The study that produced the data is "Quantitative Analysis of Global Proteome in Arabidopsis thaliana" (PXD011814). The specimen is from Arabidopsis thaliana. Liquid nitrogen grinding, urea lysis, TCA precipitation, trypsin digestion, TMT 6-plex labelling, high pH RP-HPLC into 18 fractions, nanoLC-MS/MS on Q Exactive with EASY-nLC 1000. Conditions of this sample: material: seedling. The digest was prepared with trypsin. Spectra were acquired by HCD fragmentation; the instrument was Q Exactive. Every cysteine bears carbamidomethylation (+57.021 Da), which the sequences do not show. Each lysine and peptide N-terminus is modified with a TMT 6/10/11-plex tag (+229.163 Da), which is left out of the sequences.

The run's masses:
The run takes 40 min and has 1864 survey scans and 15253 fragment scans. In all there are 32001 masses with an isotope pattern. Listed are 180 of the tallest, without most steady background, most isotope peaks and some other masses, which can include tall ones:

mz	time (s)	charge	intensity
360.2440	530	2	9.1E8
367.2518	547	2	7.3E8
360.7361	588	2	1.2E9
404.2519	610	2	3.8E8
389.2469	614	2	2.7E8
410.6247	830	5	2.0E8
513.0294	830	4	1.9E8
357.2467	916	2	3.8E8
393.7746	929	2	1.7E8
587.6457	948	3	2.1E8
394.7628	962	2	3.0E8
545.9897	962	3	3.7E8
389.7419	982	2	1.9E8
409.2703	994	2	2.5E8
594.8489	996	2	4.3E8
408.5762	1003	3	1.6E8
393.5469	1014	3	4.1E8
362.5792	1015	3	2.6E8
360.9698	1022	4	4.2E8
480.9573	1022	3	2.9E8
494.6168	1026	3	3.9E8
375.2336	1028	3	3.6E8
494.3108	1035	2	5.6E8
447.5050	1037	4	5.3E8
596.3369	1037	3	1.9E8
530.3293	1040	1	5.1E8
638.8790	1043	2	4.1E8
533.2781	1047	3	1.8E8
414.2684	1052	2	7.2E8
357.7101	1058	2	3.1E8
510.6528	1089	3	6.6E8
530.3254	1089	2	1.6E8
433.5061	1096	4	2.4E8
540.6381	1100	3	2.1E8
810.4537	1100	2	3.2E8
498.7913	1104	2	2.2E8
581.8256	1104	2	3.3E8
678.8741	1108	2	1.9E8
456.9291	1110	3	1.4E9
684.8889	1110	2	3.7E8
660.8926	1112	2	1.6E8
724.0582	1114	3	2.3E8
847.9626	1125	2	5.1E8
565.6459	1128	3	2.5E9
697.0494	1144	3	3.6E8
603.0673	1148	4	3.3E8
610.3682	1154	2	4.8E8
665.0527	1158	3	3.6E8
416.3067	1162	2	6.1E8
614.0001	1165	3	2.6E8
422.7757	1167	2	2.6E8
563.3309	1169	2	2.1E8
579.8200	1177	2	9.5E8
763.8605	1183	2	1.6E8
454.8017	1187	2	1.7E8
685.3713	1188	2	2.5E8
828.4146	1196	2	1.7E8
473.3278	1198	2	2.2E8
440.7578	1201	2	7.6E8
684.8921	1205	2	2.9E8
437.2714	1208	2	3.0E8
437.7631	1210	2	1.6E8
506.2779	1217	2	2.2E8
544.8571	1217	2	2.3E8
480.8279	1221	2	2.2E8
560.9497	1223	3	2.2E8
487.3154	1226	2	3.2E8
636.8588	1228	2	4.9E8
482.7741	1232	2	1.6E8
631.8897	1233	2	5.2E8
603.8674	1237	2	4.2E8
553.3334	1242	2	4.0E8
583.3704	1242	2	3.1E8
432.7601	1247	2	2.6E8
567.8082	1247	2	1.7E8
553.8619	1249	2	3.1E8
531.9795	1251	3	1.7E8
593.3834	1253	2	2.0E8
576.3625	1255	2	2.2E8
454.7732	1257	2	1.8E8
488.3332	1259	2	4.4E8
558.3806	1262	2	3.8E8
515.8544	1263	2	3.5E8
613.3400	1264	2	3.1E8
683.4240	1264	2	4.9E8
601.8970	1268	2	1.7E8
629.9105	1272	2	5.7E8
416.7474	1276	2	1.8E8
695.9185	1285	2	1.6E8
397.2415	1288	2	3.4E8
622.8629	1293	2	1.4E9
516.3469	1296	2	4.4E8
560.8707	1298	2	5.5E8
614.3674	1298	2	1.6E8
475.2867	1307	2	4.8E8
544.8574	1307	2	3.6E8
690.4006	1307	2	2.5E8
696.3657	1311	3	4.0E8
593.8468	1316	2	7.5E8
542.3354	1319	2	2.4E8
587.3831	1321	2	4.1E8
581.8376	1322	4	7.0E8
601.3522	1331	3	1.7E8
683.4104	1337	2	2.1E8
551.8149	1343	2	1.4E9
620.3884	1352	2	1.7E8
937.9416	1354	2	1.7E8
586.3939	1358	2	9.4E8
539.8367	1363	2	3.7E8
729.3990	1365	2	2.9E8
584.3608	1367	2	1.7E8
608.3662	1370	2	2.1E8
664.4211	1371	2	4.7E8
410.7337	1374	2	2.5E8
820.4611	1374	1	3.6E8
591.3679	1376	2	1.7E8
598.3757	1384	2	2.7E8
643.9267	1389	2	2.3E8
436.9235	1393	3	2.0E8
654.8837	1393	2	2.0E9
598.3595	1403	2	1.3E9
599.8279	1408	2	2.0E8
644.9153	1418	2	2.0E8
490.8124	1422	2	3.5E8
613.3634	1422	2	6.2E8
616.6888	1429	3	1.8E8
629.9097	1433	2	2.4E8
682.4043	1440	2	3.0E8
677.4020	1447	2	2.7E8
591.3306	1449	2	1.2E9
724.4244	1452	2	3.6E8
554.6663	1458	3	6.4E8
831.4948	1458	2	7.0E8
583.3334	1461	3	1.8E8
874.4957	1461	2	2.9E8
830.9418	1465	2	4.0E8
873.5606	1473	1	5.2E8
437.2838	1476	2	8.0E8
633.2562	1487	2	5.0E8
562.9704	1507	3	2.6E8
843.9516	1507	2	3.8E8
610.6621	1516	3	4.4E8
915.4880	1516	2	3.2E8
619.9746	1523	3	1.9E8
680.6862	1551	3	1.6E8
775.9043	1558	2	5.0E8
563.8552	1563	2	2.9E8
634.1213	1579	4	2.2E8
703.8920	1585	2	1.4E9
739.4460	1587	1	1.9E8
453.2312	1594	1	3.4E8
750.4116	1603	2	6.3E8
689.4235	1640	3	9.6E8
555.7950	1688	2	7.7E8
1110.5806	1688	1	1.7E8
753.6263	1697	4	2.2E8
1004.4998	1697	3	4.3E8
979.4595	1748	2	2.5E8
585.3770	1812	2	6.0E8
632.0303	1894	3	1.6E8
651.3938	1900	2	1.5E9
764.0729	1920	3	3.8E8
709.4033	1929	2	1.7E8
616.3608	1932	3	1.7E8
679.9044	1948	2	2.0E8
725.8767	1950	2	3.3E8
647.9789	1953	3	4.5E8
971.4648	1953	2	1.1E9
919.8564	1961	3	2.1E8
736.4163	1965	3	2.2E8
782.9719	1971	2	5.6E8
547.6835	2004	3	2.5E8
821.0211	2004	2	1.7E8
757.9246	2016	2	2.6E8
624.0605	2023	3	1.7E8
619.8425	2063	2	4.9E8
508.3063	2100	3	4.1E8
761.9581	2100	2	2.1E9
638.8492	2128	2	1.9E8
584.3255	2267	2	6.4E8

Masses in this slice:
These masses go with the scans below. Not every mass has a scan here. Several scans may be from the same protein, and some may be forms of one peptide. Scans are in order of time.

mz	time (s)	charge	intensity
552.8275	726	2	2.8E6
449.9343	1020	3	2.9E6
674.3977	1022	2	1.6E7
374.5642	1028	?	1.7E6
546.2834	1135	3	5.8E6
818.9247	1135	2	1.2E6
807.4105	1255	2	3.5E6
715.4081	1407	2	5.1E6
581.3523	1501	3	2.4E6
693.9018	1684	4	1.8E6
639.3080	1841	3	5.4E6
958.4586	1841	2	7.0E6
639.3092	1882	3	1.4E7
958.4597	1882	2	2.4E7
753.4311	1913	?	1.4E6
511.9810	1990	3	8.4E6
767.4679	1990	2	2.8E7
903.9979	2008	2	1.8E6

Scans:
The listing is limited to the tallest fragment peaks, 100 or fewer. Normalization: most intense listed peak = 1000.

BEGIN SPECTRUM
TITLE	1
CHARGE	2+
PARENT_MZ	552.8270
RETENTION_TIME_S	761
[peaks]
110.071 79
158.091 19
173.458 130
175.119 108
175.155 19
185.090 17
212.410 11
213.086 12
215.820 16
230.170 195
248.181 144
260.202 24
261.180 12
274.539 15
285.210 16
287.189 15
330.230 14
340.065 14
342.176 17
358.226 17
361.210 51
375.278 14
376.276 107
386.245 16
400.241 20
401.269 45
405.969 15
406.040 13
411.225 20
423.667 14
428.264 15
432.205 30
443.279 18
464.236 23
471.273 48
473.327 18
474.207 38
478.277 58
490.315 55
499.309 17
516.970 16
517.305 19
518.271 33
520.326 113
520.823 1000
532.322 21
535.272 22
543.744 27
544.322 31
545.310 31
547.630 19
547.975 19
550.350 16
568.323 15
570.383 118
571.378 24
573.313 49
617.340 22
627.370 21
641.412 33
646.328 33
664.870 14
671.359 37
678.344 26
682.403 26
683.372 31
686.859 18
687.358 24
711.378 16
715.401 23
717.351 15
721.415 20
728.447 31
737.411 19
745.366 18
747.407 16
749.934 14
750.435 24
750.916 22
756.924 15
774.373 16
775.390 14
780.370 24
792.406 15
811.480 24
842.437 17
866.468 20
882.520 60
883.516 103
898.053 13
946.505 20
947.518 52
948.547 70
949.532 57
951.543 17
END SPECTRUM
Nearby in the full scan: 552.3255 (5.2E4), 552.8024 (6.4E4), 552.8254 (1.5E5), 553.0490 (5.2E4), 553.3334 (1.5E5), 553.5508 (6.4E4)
Peptide matches: unknown

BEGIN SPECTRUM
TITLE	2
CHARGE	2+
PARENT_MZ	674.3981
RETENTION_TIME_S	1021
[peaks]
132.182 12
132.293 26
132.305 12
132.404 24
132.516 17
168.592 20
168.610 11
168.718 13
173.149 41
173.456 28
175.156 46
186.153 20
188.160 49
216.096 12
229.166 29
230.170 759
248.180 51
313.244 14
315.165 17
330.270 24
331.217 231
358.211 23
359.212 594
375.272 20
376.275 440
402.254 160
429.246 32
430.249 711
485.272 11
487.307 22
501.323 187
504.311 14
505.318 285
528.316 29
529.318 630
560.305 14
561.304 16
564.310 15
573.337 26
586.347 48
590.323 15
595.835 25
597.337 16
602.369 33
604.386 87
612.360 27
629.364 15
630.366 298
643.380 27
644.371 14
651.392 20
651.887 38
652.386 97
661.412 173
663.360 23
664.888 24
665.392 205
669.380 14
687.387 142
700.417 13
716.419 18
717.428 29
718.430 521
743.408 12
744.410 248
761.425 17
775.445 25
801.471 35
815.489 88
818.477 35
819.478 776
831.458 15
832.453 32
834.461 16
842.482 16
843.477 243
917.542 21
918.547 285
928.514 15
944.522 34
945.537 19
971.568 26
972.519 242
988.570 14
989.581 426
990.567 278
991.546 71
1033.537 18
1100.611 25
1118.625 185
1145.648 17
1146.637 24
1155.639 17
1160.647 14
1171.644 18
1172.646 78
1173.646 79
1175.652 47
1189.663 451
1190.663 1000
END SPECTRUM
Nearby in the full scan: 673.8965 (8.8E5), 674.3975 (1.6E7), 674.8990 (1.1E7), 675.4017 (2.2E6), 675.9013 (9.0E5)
Peptide matches:
1) EAVTGGVEK (confidence 0.99)
Assignments: 216.10 -> internal-TGG | 230.17 -> intact tag | 315.17 -> internal-VTGG | 331.22 -> a1 | 359.21 -> b1 | 376.28 -> y1 | 402.25 -> a2 | 430.25 -> b2 | 487.31 -> y2-H2O | 501.32 -> a3 | 505.32 -> y2 | 529.32 -> b3 | 602.37 -> a4 | 604.39 -> y3 | 612.36 -> b4-H2O | 630.37 -> b4 | 661.41 -> y4 | 665.39 -> precursor-H2O²⁺ | 669.38 -> b5-H2O | 687.39 -> b5 | 700.42 -> y5-H2O | 718.43 -> y5 | 744.41 -> b6 | 801.47 -> y6-H2O | 819.48 -> y6 | 843.48 -> b7 | 918.55 -> y7 | 944.52 -> a8 | 971.57 -> y8-H2O | 972.52 -> b8 | 989.58 -> y8

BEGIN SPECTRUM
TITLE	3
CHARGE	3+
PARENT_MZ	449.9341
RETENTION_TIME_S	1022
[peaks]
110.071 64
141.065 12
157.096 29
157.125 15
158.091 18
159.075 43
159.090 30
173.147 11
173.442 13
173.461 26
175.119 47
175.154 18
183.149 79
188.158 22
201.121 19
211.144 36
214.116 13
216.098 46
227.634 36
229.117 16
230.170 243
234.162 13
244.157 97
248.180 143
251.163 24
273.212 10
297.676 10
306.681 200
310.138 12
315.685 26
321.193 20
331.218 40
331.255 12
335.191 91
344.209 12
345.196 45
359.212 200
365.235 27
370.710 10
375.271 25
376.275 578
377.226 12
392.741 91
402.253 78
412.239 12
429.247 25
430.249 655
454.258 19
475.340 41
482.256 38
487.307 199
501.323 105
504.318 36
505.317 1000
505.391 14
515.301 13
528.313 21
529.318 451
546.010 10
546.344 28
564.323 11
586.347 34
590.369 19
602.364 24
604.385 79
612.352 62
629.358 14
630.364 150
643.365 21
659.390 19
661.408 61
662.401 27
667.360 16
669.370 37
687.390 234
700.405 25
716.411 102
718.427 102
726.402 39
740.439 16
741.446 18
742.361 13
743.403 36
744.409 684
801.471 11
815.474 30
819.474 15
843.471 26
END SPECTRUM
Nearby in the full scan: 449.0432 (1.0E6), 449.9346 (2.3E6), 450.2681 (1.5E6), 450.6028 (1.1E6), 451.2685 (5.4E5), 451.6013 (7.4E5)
Same neutral mass as scan 2, in a different charge state and at about the same time. The peaks in common include scan 2's b6, b7, y1, y2, y3, y4, y5 and y6.
Peptide matches:
1) EAVTGGVEK (confidence 0.99)
Assignments: 141.07 -> internal-TG-H2O | 157.10 -> internal-GV | 159.08 -> internal-TG | 201.12 -> internal-VT | 214.12 -> internal-GGV | 216.10 -> internal-TGG | 229.12 -> internal-VE | 230.17 -> intact tag | 244.16 -> y2-H2O²⁺ | 331.22 -> a1 | 359.21 -> b1 | 376.28 -> y1 | 402.25 -> a2 | 412.24 -> b2-H2O | 430.25 -> b2 | 487.31 -> y2-H2O | 501.32 -> a3 | 505.32 -> y2 | 529.32 -> b3 | 604.39 -> y3 | 612.35 -> b4-H2O | 630.36 -> b4 | 659.39 -> a5 | 661.41 -> y4 | 669.37 -> b5-H2O | 687.39 -> b5 | 716.41 -> a6 | 718.43 -> y5 | 726.40 -> b6-H2O | 744.41 -> b6 | 801.47 -> y6-H2O | 819.47 -> y6 | 843.47 -> b7

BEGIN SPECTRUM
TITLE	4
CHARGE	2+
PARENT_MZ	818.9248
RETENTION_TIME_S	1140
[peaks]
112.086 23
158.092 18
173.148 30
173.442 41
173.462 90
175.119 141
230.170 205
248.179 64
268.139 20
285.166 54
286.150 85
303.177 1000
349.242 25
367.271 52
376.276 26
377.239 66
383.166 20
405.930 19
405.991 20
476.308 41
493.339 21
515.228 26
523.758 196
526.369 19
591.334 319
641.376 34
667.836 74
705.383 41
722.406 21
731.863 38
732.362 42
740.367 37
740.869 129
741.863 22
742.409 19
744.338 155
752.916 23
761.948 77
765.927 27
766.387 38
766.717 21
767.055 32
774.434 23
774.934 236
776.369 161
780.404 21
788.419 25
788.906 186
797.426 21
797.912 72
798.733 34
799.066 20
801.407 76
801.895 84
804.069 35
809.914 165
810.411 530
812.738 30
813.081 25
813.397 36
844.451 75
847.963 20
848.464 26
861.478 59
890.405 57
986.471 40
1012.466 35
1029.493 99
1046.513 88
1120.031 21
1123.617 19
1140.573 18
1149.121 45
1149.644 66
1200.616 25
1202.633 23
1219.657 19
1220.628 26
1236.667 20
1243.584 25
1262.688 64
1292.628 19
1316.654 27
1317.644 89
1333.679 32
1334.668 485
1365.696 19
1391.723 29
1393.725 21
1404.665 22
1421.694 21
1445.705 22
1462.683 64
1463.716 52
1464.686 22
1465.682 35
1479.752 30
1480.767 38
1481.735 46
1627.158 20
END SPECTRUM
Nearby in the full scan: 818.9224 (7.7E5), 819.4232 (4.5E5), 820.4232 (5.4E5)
Peptide matches:
1) FVDNRPFNDQR (confidence 0.99)
Assignments: 112.09 -> imm(R-NH3) | 158.09 -> y1-NH3 | 175.12 -> y1 | 230.17 -> intact tag | 285.17 -> y2-H2O | 286.15 -> y2-NH3 | 303.18 -> y2 | 349.24 -> a1 | 377.24 -> b1 | 476.31 -> b2 | 515.23 -> y4-NH3 | 523.76 -> y8²⁺ | 591.33 -> b3 | 667.84 -> b9²⁺ | 705.38 -> b4 | 731.86 -> b10²⁺ | 732.36 -> b10²⁺ 13C | 776.37 -> y6 | 809.91 -> precursor-H2O²⁺ | 810.41 -> precursor-NH3²⁺ | 844.45 -> b5-NH3 | 861.48 -> b5 | 1029.49 -> y8-NH3 | 1046.51 -> y8 | 1219.66 -> b8 | 1243.58 -> y10-NH3 | 1316.65 -> b9-H2O | 1317.64 -> b9-NH3 | 1334.67 -> b9 | 1445.71 -> b10-NH3

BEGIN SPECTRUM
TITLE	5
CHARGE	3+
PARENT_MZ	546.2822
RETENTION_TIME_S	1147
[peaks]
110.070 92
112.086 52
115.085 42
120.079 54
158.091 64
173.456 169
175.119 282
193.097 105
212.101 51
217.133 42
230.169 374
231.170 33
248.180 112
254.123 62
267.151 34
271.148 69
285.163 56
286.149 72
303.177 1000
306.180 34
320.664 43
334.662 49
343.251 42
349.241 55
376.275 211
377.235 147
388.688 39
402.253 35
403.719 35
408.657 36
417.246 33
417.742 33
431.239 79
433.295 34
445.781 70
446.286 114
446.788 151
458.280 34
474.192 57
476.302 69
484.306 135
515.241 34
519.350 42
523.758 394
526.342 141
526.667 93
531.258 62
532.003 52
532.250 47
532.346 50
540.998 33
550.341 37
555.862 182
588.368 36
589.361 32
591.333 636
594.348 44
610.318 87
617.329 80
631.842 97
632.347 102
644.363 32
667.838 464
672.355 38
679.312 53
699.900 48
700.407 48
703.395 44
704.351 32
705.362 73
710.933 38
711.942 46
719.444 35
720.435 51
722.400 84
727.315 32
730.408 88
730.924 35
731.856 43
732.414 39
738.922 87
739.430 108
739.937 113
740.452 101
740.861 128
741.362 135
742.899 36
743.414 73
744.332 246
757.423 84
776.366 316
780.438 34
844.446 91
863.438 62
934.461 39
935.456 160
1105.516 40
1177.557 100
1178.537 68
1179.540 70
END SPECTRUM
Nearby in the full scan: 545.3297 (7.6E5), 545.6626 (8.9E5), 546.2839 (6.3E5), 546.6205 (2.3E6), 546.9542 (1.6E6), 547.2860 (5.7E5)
The same neutral mass as scan 4, in a different charge state and at about the same time. Recurring here: that scan's b2, b3, b9²⁺, b10²⁺, y1, y2, y6 and y8²⁺.
Peptide matches:
1) FVDNRPFNDQR (confidence 0.99)
Assignments: 112.09 -> imm(R-NH3) | 120.08 -> imm(F) | 158.09 -> y1-NH3 | 175.12 -> y1 | 230.17 -> intact tag | 231.17 -> intact tag 13C | 271.15 -> internal-NR | 286.15 -> y2-NH3 | 303.18 -> y2 | 349.24 -> a1 | 377.24 -> b1 | 388.69 -> y6²⁺ | 431.24 -> b5²⁺ | 476.30 -> b2 | 515.24 -> y8-NH3²⁺ | 523.76 -> y8²⁺ | 532.25 -> y4 | 591.33 -> b3 | 610.32 -> b8²⁺ | 667.84 -> b9²⁺ | 679.31 -> y5 | 731.86 -> b10²⁺ | 776.37 -> y6 | 844.45 -> b5-NH3

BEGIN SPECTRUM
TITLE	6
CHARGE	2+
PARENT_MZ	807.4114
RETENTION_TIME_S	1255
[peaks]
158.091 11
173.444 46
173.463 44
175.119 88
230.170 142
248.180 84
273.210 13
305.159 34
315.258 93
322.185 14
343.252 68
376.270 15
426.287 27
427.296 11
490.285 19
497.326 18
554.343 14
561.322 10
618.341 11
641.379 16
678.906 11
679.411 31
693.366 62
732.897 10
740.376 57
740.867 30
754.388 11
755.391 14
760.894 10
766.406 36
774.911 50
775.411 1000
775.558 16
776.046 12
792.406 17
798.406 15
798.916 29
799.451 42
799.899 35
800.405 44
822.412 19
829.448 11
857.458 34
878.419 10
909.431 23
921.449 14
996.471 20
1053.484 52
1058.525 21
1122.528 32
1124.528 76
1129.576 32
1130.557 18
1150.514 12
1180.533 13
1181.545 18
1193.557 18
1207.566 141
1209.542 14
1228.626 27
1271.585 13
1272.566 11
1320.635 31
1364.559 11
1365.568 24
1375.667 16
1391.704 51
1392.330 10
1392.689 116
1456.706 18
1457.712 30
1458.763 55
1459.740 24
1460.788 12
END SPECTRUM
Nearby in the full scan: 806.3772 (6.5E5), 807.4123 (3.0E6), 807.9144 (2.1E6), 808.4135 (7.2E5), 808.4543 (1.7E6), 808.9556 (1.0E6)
Peptide matches:
1) LM(+15.99)AGSSEGGSAVFR (confidence 0.99)
Assignments: 158.09 -> y1-NH3 | 175.12 -> y1 | 230.17 -> intact tag | 305.16 -> y2-NH3 | 315.26 -> a1 | 322.19 -> y2 | 343.25 -> b1 | 426.29 -> b2-CH4SO | 490.29 -> b2 | 497.33 -> b3-CH4SO | 554.34 -> b4-CH4SO | 561.32 -> b3 | 618.34 -> b4 | 641.38 -> b5-CH4SO | 693.37 -> y7 | 775.41 -> precursor-CH4SO²⁺ | 792.41 -> b6 | 798.41 -> precursor-H2O²⁺ | 822.41 -> y8 | 909.43 -> y9 | 921.45 -> b7 | 996.47 -> y10 | 1053.48 -> y11 | 1058.53 -> b10-CH4SO | 1122.53 -> b10 | 1124.53 -> y12 | 1193.56 -> b11 | 1207.57 -> y13-CH4SO | 1228.63 -> b12-CH4SO | 1271.59 -> y13

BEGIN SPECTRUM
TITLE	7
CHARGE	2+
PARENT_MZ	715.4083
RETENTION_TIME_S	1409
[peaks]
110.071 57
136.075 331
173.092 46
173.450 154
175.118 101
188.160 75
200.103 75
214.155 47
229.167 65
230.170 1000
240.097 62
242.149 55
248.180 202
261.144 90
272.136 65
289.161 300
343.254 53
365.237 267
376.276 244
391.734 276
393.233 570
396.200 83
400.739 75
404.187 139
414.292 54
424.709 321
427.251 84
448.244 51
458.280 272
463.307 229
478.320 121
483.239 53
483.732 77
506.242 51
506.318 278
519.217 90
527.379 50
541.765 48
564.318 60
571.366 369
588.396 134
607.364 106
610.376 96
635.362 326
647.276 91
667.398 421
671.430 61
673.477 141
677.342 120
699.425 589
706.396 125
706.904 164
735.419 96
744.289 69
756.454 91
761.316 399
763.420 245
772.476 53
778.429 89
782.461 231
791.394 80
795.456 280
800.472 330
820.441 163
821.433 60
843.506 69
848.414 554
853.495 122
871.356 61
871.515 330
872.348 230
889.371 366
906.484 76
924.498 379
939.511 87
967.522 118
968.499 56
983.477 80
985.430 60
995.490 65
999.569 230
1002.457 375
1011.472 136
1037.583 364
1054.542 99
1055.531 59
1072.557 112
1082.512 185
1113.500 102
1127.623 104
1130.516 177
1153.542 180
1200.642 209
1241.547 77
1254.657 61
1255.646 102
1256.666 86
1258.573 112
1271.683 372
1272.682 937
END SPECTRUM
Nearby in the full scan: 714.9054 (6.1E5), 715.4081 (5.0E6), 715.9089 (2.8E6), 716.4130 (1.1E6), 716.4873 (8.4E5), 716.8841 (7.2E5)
Peptide matches:
1) YIEQGFSK (confidence 0.99)
Assignments: 136.08 -> imm(Y) | 230.17 -> intact tag | 365.24 -> a1 | 376.28 -> y1 | 393.23 -> b1 | 463.31 -> y2 | 478.32 -> a2 | 506.32 -> b2 | 607.36 -> a3 | 610.38 -> y3 | 635.36 -> b3 | 667.40 -> y4 | 706.40 -> precursor-H2O²⁺ | 706.90 -> precursor-H2O²⁺ 13C | 735.42 -> a4 | 763.42 -> b4 | 778.43 -> y5-NH3 | 795.46 -> y5 | 820.44 -> b5 | 906.48 -> y6-H2O | 924.50 -> y6 | 1037.58 -> y7 | 1054.54 -> b7

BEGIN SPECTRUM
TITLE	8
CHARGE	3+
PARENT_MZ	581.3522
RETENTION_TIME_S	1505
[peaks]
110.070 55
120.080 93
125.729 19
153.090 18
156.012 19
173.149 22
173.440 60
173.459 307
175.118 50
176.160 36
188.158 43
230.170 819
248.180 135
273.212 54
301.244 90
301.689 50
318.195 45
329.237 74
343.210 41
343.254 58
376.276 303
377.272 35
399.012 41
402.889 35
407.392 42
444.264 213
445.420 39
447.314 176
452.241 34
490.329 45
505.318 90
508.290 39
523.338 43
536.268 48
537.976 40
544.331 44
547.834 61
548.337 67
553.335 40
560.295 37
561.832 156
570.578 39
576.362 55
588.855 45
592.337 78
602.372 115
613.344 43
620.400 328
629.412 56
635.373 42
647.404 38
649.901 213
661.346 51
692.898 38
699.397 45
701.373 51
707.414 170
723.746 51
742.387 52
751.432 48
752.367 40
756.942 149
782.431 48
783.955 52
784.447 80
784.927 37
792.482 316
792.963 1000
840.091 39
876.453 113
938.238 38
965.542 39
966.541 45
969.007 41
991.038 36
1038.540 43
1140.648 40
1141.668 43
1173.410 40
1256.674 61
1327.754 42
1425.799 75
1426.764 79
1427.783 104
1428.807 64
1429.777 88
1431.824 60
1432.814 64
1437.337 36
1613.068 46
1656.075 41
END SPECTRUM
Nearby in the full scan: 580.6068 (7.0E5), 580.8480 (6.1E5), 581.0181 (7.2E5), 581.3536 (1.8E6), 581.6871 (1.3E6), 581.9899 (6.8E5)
Peptide matches:
1) VDFSSKPFK (confidence 0.98)
Assignments: 120.08 -> imm(F) | 230.17 -> intact tag | 301.24 -> a1 | 329.24 -> b1 | 376.28 -> y1 | 444.26 -> b2 | 523.34 -> y2 | 561.83 -> b6²⁺ | 576.36 -> y6²⁺ | 620.40 -> y3 | 649.90 -> y7²⁺ | 707.41 -> y8²⁺

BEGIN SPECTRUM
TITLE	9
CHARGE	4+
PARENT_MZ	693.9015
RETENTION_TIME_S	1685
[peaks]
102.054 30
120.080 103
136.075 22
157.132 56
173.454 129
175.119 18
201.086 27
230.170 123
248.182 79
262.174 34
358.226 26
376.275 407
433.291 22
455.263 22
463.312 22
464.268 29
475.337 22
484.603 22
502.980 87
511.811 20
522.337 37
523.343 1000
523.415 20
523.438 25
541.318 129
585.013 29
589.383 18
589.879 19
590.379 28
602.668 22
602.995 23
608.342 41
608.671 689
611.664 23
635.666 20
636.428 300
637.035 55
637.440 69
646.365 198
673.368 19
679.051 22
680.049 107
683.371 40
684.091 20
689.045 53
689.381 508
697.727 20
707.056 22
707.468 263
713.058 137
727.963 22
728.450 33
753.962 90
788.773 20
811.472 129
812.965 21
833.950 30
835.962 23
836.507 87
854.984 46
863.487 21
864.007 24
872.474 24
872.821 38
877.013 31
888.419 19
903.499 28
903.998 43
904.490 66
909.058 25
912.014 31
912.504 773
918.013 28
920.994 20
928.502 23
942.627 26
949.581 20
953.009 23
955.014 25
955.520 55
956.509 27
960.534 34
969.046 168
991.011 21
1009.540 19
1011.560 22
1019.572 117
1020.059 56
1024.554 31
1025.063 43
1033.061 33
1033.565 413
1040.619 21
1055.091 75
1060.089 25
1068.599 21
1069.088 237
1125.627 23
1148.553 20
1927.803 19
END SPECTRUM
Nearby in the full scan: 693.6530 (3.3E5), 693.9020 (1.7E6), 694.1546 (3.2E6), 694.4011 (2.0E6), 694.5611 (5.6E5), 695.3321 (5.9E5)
Peptide matches:
1) QINKPRPVDDSDLEAIFK (confidence 0.99)
Assignments: 102.05 -> imm(E) | 120.08 -> imm(F) | 201.09 -> internal-EA | 230.17 -> intact tag | 262.17 -> y2²⁺ | 358.23 -> b1 | 376.28 -> y1 | 502.98 -> b9³⁺ | 523.34 -> y2 | 541.32 -> b10³⁺ | 589.38 -> b6-H2O²⁺ | 589.88 -> b6-NH3²⁺ | 590.38 -> b6-NH3²⁺ 13C | 608.67 -> b12³⁺ | 636.43 -> y3 | 646.37 -> b13³⁺ | 689.38 -> b14³⁺ | 707.47 -> y4 | 713.06 -> b15³⁺ | 753.96 -> b9²⁺ | 811.47 -> b10²⁺ | 836.51 -> y5 | 854.98 -> b11²⁺ | 903.50 -> b12-H2O²⁺ | 904.00 -> b12-NH3²⁺ | 912.50 -> b12²⁺ | 960.53 -> b13-NH3²⁺ | 969.05 -> b13²⁺ | 1024.55 -> b14-H2O²⁺ | 1025.06 -> b14-NH3²⁺ | 1033.57 -> b14²⁺ | 1060.09 -> b15-H2O²⁺ | 1069.09 -> b15²⁺ | 1125.63 -> b16²⁺

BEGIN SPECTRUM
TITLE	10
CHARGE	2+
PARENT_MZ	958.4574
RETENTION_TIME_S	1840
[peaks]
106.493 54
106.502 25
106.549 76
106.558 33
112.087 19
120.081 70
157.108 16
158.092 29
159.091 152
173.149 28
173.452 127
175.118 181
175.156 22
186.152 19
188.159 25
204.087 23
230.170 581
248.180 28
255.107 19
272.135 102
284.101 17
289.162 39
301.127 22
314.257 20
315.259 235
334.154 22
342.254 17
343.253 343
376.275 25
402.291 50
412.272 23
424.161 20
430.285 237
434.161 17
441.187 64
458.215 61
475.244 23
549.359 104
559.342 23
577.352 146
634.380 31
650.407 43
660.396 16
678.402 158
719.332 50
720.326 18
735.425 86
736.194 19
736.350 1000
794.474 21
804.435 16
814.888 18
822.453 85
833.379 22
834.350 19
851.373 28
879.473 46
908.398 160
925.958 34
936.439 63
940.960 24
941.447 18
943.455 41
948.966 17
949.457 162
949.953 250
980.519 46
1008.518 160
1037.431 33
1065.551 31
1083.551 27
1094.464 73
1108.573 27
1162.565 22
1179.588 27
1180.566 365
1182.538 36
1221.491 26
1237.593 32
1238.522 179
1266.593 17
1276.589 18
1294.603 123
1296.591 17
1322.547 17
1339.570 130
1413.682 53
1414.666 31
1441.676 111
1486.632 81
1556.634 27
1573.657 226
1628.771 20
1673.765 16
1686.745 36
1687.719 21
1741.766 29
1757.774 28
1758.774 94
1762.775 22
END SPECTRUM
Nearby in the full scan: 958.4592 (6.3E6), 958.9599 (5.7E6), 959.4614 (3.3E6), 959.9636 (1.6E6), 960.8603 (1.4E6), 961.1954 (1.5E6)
Peptide matches:
1) LSFTGSGEGN(+0.98)GGFWNR (confidence 0.99)
Assignments: 112.09 -> imm(R-NH3) | 120.08 -> imm(F) | 157.11 -> y1-H2O | 158.09 -> y1-NH3 | 159.09 -> imm(W) | 175.12 -> y1 | 230.17 -> intact tag | 272.14 -> y2-NH3 | 289.16 -> y2 | 301.13 -> internal-WN | 315.26 -> a1 | 334.15 -> internal-FW | 343.25 -> b1 | 402.29 -> a2 | 412.27 -> b2-H2O | 430.29 -> b2 | 458.22 -> y3-NH3 | 475.24 -> y3 | 549.36 -> a3 | 559.34 -> b3-H2O | 577.35 -> b3 | 650.41 -> a4 | 660.40 -> b4-H2O | 678.40 -> b4 | 719.33 -> y6-NH3 | 735.43 -> b5 | 736.35 -> y6 | 804.44 -> b6-H2O | 822.45 -> b6 | 834.35 -> y7-NH3 | 851.37 -> y7 | 879.47 -> b7 | 908.40 -> y8 | 949.46 -> precursor-H2O²⁺ | 949.95 -> precursor-NH3²⁺ | 980.52 -> a8 | 1008.52 -> b8 | 1037.43 -> y9 | 1065.55 -> b9 | 1094.46 -> y10 | 1162.57 -> b10-H2O | 1180.57 -> b10 | 1221.49 -> y12-NH3 | 1237.59 -> b11 | 1238.52 -> y12 | 1276.59 -> b12-H2O | 1294.60 -> b12 | 1322.55 -> y13-NH3 | 1339.57 -> y13 | 1413.68 -> a13 | 1441.68 -> b13 | 1486.63 -> y14 | 1556.63 -> y15-NH3 | 1573.66 -> y15

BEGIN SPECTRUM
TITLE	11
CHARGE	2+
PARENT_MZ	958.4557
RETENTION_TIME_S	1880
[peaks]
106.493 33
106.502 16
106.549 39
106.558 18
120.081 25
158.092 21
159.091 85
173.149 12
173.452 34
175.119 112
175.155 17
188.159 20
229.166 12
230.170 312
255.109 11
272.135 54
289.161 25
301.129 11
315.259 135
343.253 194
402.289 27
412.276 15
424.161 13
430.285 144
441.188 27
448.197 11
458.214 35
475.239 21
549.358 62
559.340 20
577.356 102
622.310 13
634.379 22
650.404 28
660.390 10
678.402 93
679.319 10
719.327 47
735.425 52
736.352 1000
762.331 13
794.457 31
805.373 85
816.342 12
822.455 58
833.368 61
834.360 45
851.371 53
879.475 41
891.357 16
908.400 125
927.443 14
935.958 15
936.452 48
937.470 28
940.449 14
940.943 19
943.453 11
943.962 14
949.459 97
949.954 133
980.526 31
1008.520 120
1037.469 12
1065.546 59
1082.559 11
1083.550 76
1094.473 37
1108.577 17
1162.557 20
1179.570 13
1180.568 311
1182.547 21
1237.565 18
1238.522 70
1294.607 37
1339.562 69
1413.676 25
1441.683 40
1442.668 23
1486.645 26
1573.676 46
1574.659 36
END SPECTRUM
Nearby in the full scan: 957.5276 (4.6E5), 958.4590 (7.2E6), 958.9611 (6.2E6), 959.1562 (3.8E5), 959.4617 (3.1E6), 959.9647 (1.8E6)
The same precursor as scan 10. The peaks in common include scan 10's y6, y7, y8, y10, y12, y13, y14 and y15.
Peptide matches:
1) LSFTGSGEGN(+0.98)GGFWNR (confidence 0.99)
Assignments: 120.08 -> imm(F) | 158.09 -> y1-NH3 | 159.09 -> imm(W) | 175.12 -> y1 | 230.17 -> intact tag | 272.14 -> y2-NH3 | 289.16 -> y2 | 301.13 -> internal-WN | 315.26 -> a1 | 343.25 -> b1 | 402.29 -> a2 | 412.28 -> b2-H2O | 430.29 -> b2 | 448.20 -> internal-FWN | 458.21 -> y3-NH3 | 475.24 -> y3 | 549.36 -> a3 | 559.34 -> b3-H2O | 577.36 -> b3 | 622.31 -> y4 | 650.40 -> a4 | 660.39 -> b4-H2O | 678.40 -> b4 | 719.33 -> y6-NH3 | 735.43 -> b5 | 736.35 -> y6 | 794.46 -> a6 | 822.46 -> b6 | 834.36 -> y7-NH3 | 851.37 -> y7 | 879.48 -> b7 | 908.40 -> y8 | 949.46 -> precursor-H2O²⁺ | 949.95 -> precursor-NH3²⁺ | 980.53 -> a8 | 1008.52 -> b8 | 1065.55 -> b9 | 1094.47 -> y10 | 1162.56 -> b10-H2O | 1180.57 -> b10 | 1238.52 -> y12 | 1294.61 -> b12 | 1339.56 -> y13 | 1413.68 -> a13 | 1441.68 -> b13 | 1486.65 -> y14 | 1573.68 -> y15

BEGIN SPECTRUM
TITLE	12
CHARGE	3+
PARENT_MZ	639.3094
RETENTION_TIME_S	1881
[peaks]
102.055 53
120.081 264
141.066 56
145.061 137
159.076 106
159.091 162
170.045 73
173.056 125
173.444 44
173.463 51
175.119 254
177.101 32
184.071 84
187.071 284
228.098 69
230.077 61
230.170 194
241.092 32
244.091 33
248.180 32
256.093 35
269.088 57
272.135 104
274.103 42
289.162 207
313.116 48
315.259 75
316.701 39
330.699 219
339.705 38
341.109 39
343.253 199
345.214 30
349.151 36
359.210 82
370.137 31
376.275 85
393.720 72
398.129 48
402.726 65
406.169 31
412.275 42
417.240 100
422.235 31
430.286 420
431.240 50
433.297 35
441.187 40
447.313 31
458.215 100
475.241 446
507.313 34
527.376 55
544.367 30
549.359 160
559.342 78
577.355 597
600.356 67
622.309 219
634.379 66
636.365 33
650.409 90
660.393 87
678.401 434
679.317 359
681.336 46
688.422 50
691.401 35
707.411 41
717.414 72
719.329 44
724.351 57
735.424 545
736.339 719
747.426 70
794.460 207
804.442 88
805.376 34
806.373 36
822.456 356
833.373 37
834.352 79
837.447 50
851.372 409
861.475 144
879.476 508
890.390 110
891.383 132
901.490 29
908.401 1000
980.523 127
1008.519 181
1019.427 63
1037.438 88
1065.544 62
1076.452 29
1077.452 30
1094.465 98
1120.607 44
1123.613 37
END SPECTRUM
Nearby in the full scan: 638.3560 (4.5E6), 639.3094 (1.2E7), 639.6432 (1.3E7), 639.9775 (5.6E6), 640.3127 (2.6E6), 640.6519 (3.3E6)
The same neutral mass as scan 10, at another charge. Recurring here: scan 10's b9, y1, y2, y3, y7, y8, y9 and y10.
Peptide matches:
1) LSFTGSGEGN(+0.98)GGFWNR (confidence 0.99)
Assignments: 102.06 -> imm(E) | 120.08 -> imm(F) | 141.07 -> internal-TG-H2O | 145.06 -> internal-GS | 159.08 -> internal-TG | 159.09 -> imm(W) | 173.06 -> internal-GN(+0.98) | 175.12 -> y1 | 187.07 -> internal-GE | 230.08 -> internal-GN(+0.98)G | 230.17 -> intact tag | 244.09 -> internal-GEG | 256.09 -> internal-SGE-H2O | 272.14 -> y2-NH3 | 274.10 -> internal-SGE | 289.16 -> y2 | 315.26 -> a1 | 343.25 -> b1 | 412.28 -> b2-H2O | 430.29 -> b2 | 458.22 -> y3-NH3 | 475.24 -> y3 | 549.36 -> a3 | 559.34 -> b3-H2O | 577.36 -> b3 | 622.31 -> y4 | 650.41 -> a4 | 660.39 -> b4-H2O | 678.40 -> b4 | 717.41 -> b5-H2O | 719.33 -> y6-NH3 | 735.42 -> b5 | 794.46 -> a6 | 804.44 -> b6-H2O | 822.46 -> b6 | 834.35 -> y7-NH3 | 851.37 -> y7 | 879.48 -> b7 | 908.40 -> y8 | 980.52 -> a8 | 1008.52 -> b8 | 1019.43 -> y9-H2O | 1037.44 -> y9 | 1065.54 -> b9 | 1076.45 -> y10-H2O | 1077.45 -> y10-H2O 13C | 1094.47 -> y10

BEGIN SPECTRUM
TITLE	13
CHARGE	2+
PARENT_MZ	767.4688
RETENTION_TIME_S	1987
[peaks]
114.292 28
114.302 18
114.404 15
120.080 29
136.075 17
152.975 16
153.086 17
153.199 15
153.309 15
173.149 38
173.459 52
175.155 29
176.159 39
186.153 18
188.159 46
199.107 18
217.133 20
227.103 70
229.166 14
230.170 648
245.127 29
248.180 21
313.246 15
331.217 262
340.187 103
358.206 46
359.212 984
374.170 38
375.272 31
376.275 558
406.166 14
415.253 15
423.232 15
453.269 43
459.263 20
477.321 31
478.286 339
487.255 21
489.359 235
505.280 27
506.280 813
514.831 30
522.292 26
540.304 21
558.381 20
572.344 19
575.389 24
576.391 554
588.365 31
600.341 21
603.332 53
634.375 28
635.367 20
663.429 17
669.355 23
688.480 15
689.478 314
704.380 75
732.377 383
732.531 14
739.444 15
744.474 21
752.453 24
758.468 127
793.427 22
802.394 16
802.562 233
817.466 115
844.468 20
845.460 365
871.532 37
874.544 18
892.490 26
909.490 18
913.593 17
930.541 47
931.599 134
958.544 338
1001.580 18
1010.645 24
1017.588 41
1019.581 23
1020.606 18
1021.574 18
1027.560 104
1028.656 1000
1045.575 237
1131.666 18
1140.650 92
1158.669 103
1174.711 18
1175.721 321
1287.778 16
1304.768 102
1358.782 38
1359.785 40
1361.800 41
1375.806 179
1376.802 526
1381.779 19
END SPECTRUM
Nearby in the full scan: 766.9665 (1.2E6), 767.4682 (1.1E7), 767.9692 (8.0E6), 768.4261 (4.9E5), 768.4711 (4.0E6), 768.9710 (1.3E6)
Peptide matches:
1) EFPELLSIK (confidence 0.99)
Assignments: 120.08 -> imm(F) | 199.11 -> internal-PE-CO | 217.13 -> internal-FP-CO | 227.10 -> internal-PE | 230.17 -> intact tag | 245.13 -> internal-FP | 331.22 -> a1 | 340.19 -> internal-PEL | 359.21 -> b1 | 374.17 -> internal-FPE | 376.28 -> y1 | 453.27 -> internal-PELL | 478.29 -> a2 | 487.26 -> internal-FPEL | 489.36 -> y2 | 506.28 -> b2 | 514.83 -> y7²⁺ | 540.30 -> internal-PELLS | 558.38 -> y3-H2O | 576.39 -> y3 | 588.37 -> y8²⁺ | 603.33 -> b3 | 689.48 -> y4 | 704.38 -> a4 | 732.38 -> b4 | 758.47 -> precursor-H2O²⁺ | 802.56 -> y5 | 817.47 -> a5 | 845.46 -> b5 | 913.59 -> y6-H2O | 931.60 -> y6 | 958.54 -> b6 | 1010.65 -> y7-H2O | 1027.56 -> b7-H2O | 1028.66 -> y7 | 1045.58 -> b7 | 1140.65 -> b8-H2O | 1158.67 -> b8 | 1175.72 -> y8

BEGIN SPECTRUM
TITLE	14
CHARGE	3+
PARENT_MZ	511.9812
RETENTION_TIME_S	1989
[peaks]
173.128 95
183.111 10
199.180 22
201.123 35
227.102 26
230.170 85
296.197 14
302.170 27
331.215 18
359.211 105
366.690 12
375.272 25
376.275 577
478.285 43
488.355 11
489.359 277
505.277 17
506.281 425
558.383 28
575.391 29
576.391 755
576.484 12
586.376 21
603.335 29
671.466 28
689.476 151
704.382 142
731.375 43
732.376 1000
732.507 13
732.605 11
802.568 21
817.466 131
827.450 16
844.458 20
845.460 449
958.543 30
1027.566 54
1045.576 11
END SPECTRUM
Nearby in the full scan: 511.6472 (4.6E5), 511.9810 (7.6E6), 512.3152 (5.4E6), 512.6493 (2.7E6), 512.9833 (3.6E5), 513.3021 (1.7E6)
The same neutral mass as scan 13, in a different charge state and at about the same time. Shared peaks include that scan's b4, b5, b6, b7, y1, y2, y3 and y4.
Peptide matches:
1) EFPELLSIK (confidence 0.99)
Assignments: 173.13 -> internal-LS-CO | 183.11 -> internal-LS-H2O | 201.12 -> internal-LS | 227.10 -> internal-PE | 230.17 -> intact tag | 331.22 -> a1 | 359.21 -> b1 | 376.28 -> y1 | 478.29 -> a2 | 489.36 -> y2 | 506.28 -> b2 | 558.38 -> y3-H2O | 576.39 -> y3 | 603.34 -> b3 | 671.47 -> y4-H2O | 689.48 -> y4 | 704.38 -> a4 | 732.38 -> b4 | 817.47 -> a5 | 827.45 -> b5-H2O | 845.46 -> b5 | 958.54 -> b6 | 1027.57 -> b7-H2O | 1045.58 -> b7

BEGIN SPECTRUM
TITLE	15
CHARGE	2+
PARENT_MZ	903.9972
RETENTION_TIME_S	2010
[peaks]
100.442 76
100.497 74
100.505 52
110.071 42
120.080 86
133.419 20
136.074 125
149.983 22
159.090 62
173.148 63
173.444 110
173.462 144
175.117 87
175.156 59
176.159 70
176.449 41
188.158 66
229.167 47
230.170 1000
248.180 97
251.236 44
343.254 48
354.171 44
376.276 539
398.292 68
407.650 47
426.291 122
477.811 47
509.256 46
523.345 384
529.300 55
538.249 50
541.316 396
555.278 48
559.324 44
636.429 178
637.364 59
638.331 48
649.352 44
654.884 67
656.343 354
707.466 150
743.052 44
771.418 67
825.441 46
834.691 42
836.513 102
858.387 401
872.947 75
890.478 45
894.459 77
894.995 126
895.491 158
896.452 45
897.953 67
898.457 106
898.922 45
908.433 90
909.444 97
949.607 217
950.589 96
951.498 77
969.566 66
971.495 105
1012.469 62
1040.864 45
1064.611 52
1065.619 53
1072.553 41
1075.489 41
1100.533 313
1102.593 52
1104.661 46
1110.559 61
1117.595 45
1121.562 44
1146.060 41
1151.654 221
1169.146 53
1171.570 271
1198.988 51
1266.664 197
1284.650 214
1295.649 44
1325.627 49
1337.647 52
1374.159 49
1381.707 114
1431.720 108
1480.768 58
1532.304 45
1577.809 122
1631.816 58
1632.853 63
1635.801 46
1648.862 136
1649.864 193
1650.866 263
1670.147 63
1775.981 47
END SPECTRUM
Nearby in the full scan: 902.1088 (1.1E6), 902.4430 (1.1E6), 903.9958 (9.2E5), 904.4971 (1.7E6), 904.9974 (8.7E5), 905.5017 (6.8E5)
Compared with scan 9, the neutral mass is about 965.60 Da lighter. Recurring here: scan 9's y1, y2, y3, y4 and y5.
Peptide matches:
1) PVDDSDLEAIFK (confidence 0.99)
Assignments: 120.08 -> imm(F) | 230.17 -> intact tag | 376.28 -> y1 | 398.29 -> a2 | 426.29 -> b2 | 523.35 -> y2 | 541.32 -> b3 | 636.43 -> y3 | 638.33 -> b4-H2O | 656.34 -> b4 | 707.47 -> y4 | 836.51 -> y5 | 895.00 -> precursor-H2O²⁺ | 895.49 -> precursor-NH3²⁺ | 949.61 -> y6 | 971.50 -> b7 | 1064.61 -> y7 | 1065.62 -> y7 13C | 1100.53 -> b8 | 1151.65 -> y8 | 1171.57 -> b9 | 1266.66 -> y9 | 1284.65 -> b10 | 1381.71 -> y10 | 1431.72 -> b11 | 1480.77 -> y11

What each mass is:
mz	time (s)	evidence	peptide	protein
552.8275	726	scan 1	no label	-
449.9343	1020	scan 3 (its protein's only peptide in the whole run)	EAVTGGVEK	At2g28720 (rests on one peptide)
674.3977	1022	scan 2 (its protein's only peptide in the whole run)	EAVTGGVEK	At2g28720 (rests on one peptide)
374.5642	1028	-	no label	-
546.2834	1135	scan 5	FVDNRPFNDQR	RHM1
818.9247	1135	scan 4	FVDNRPFNDQR	RHM1
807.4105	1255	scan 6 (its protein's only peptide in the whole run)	LM(+15.99)AGSSEGGSAVFR	IBI1 (rests on one peptide)
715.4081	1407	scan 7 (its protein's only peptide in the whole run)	YIEQGFSK	At1g07700 (rests on one peptide)
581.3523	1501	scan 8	VDFSSKPFK	NTR2 (or a close relative)
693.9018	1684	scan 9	QINKPRPVDDSDLEAIFK	hypothetical protein (A0A654F6U1)
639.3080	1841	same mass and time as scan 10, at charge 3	LSFTGSGEGN(+0.98)GGFWNR	NTR2
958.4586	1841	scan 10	LSFTGSGEGN(+0.98)GGFWNR	NTR2
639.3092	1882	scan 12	LSFTGSGEGN(+0.98)GGFWNR	NTR2
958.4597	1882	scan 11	LSFTGSGEGN(+0.98)GGFWNR	NTR2
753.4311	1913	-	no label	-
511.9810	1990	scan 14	EFPELLSIK	RHM1
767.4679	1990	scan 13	EFPELLSIK	RHM1
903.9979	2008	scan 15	PVDDSDLEAIFK	hypothetical protein (A0A654F6U1)

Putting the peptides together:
- Scans 4, 5, 13 and 14: 2 peptides of Trifunctional UDP-glucose 4,6-dehydratase/UDP-4-keto-6-deoxy-D-glucose 3,5-epimerase/UDP-4-keto-L-rhamnose-reductase RHM1 (RHM1, Q9SYM5). These scans cover residues 279-289 and 647-655 of its 669 residues.
- Scans 8, 10, 11 and 12: 2 peptides of Thioredoxin reductase 2 (NTR2, Q39242). These scans cover residues 145-153 and 177-192 of its 383 residues. 1 of the peptides could also come from a close relative.
- Scans 9 and 15: 2 peptides of hypothetical protein (At3g09210, A0A654F6U1). These scans cover residues 192-209 of its 333 residues.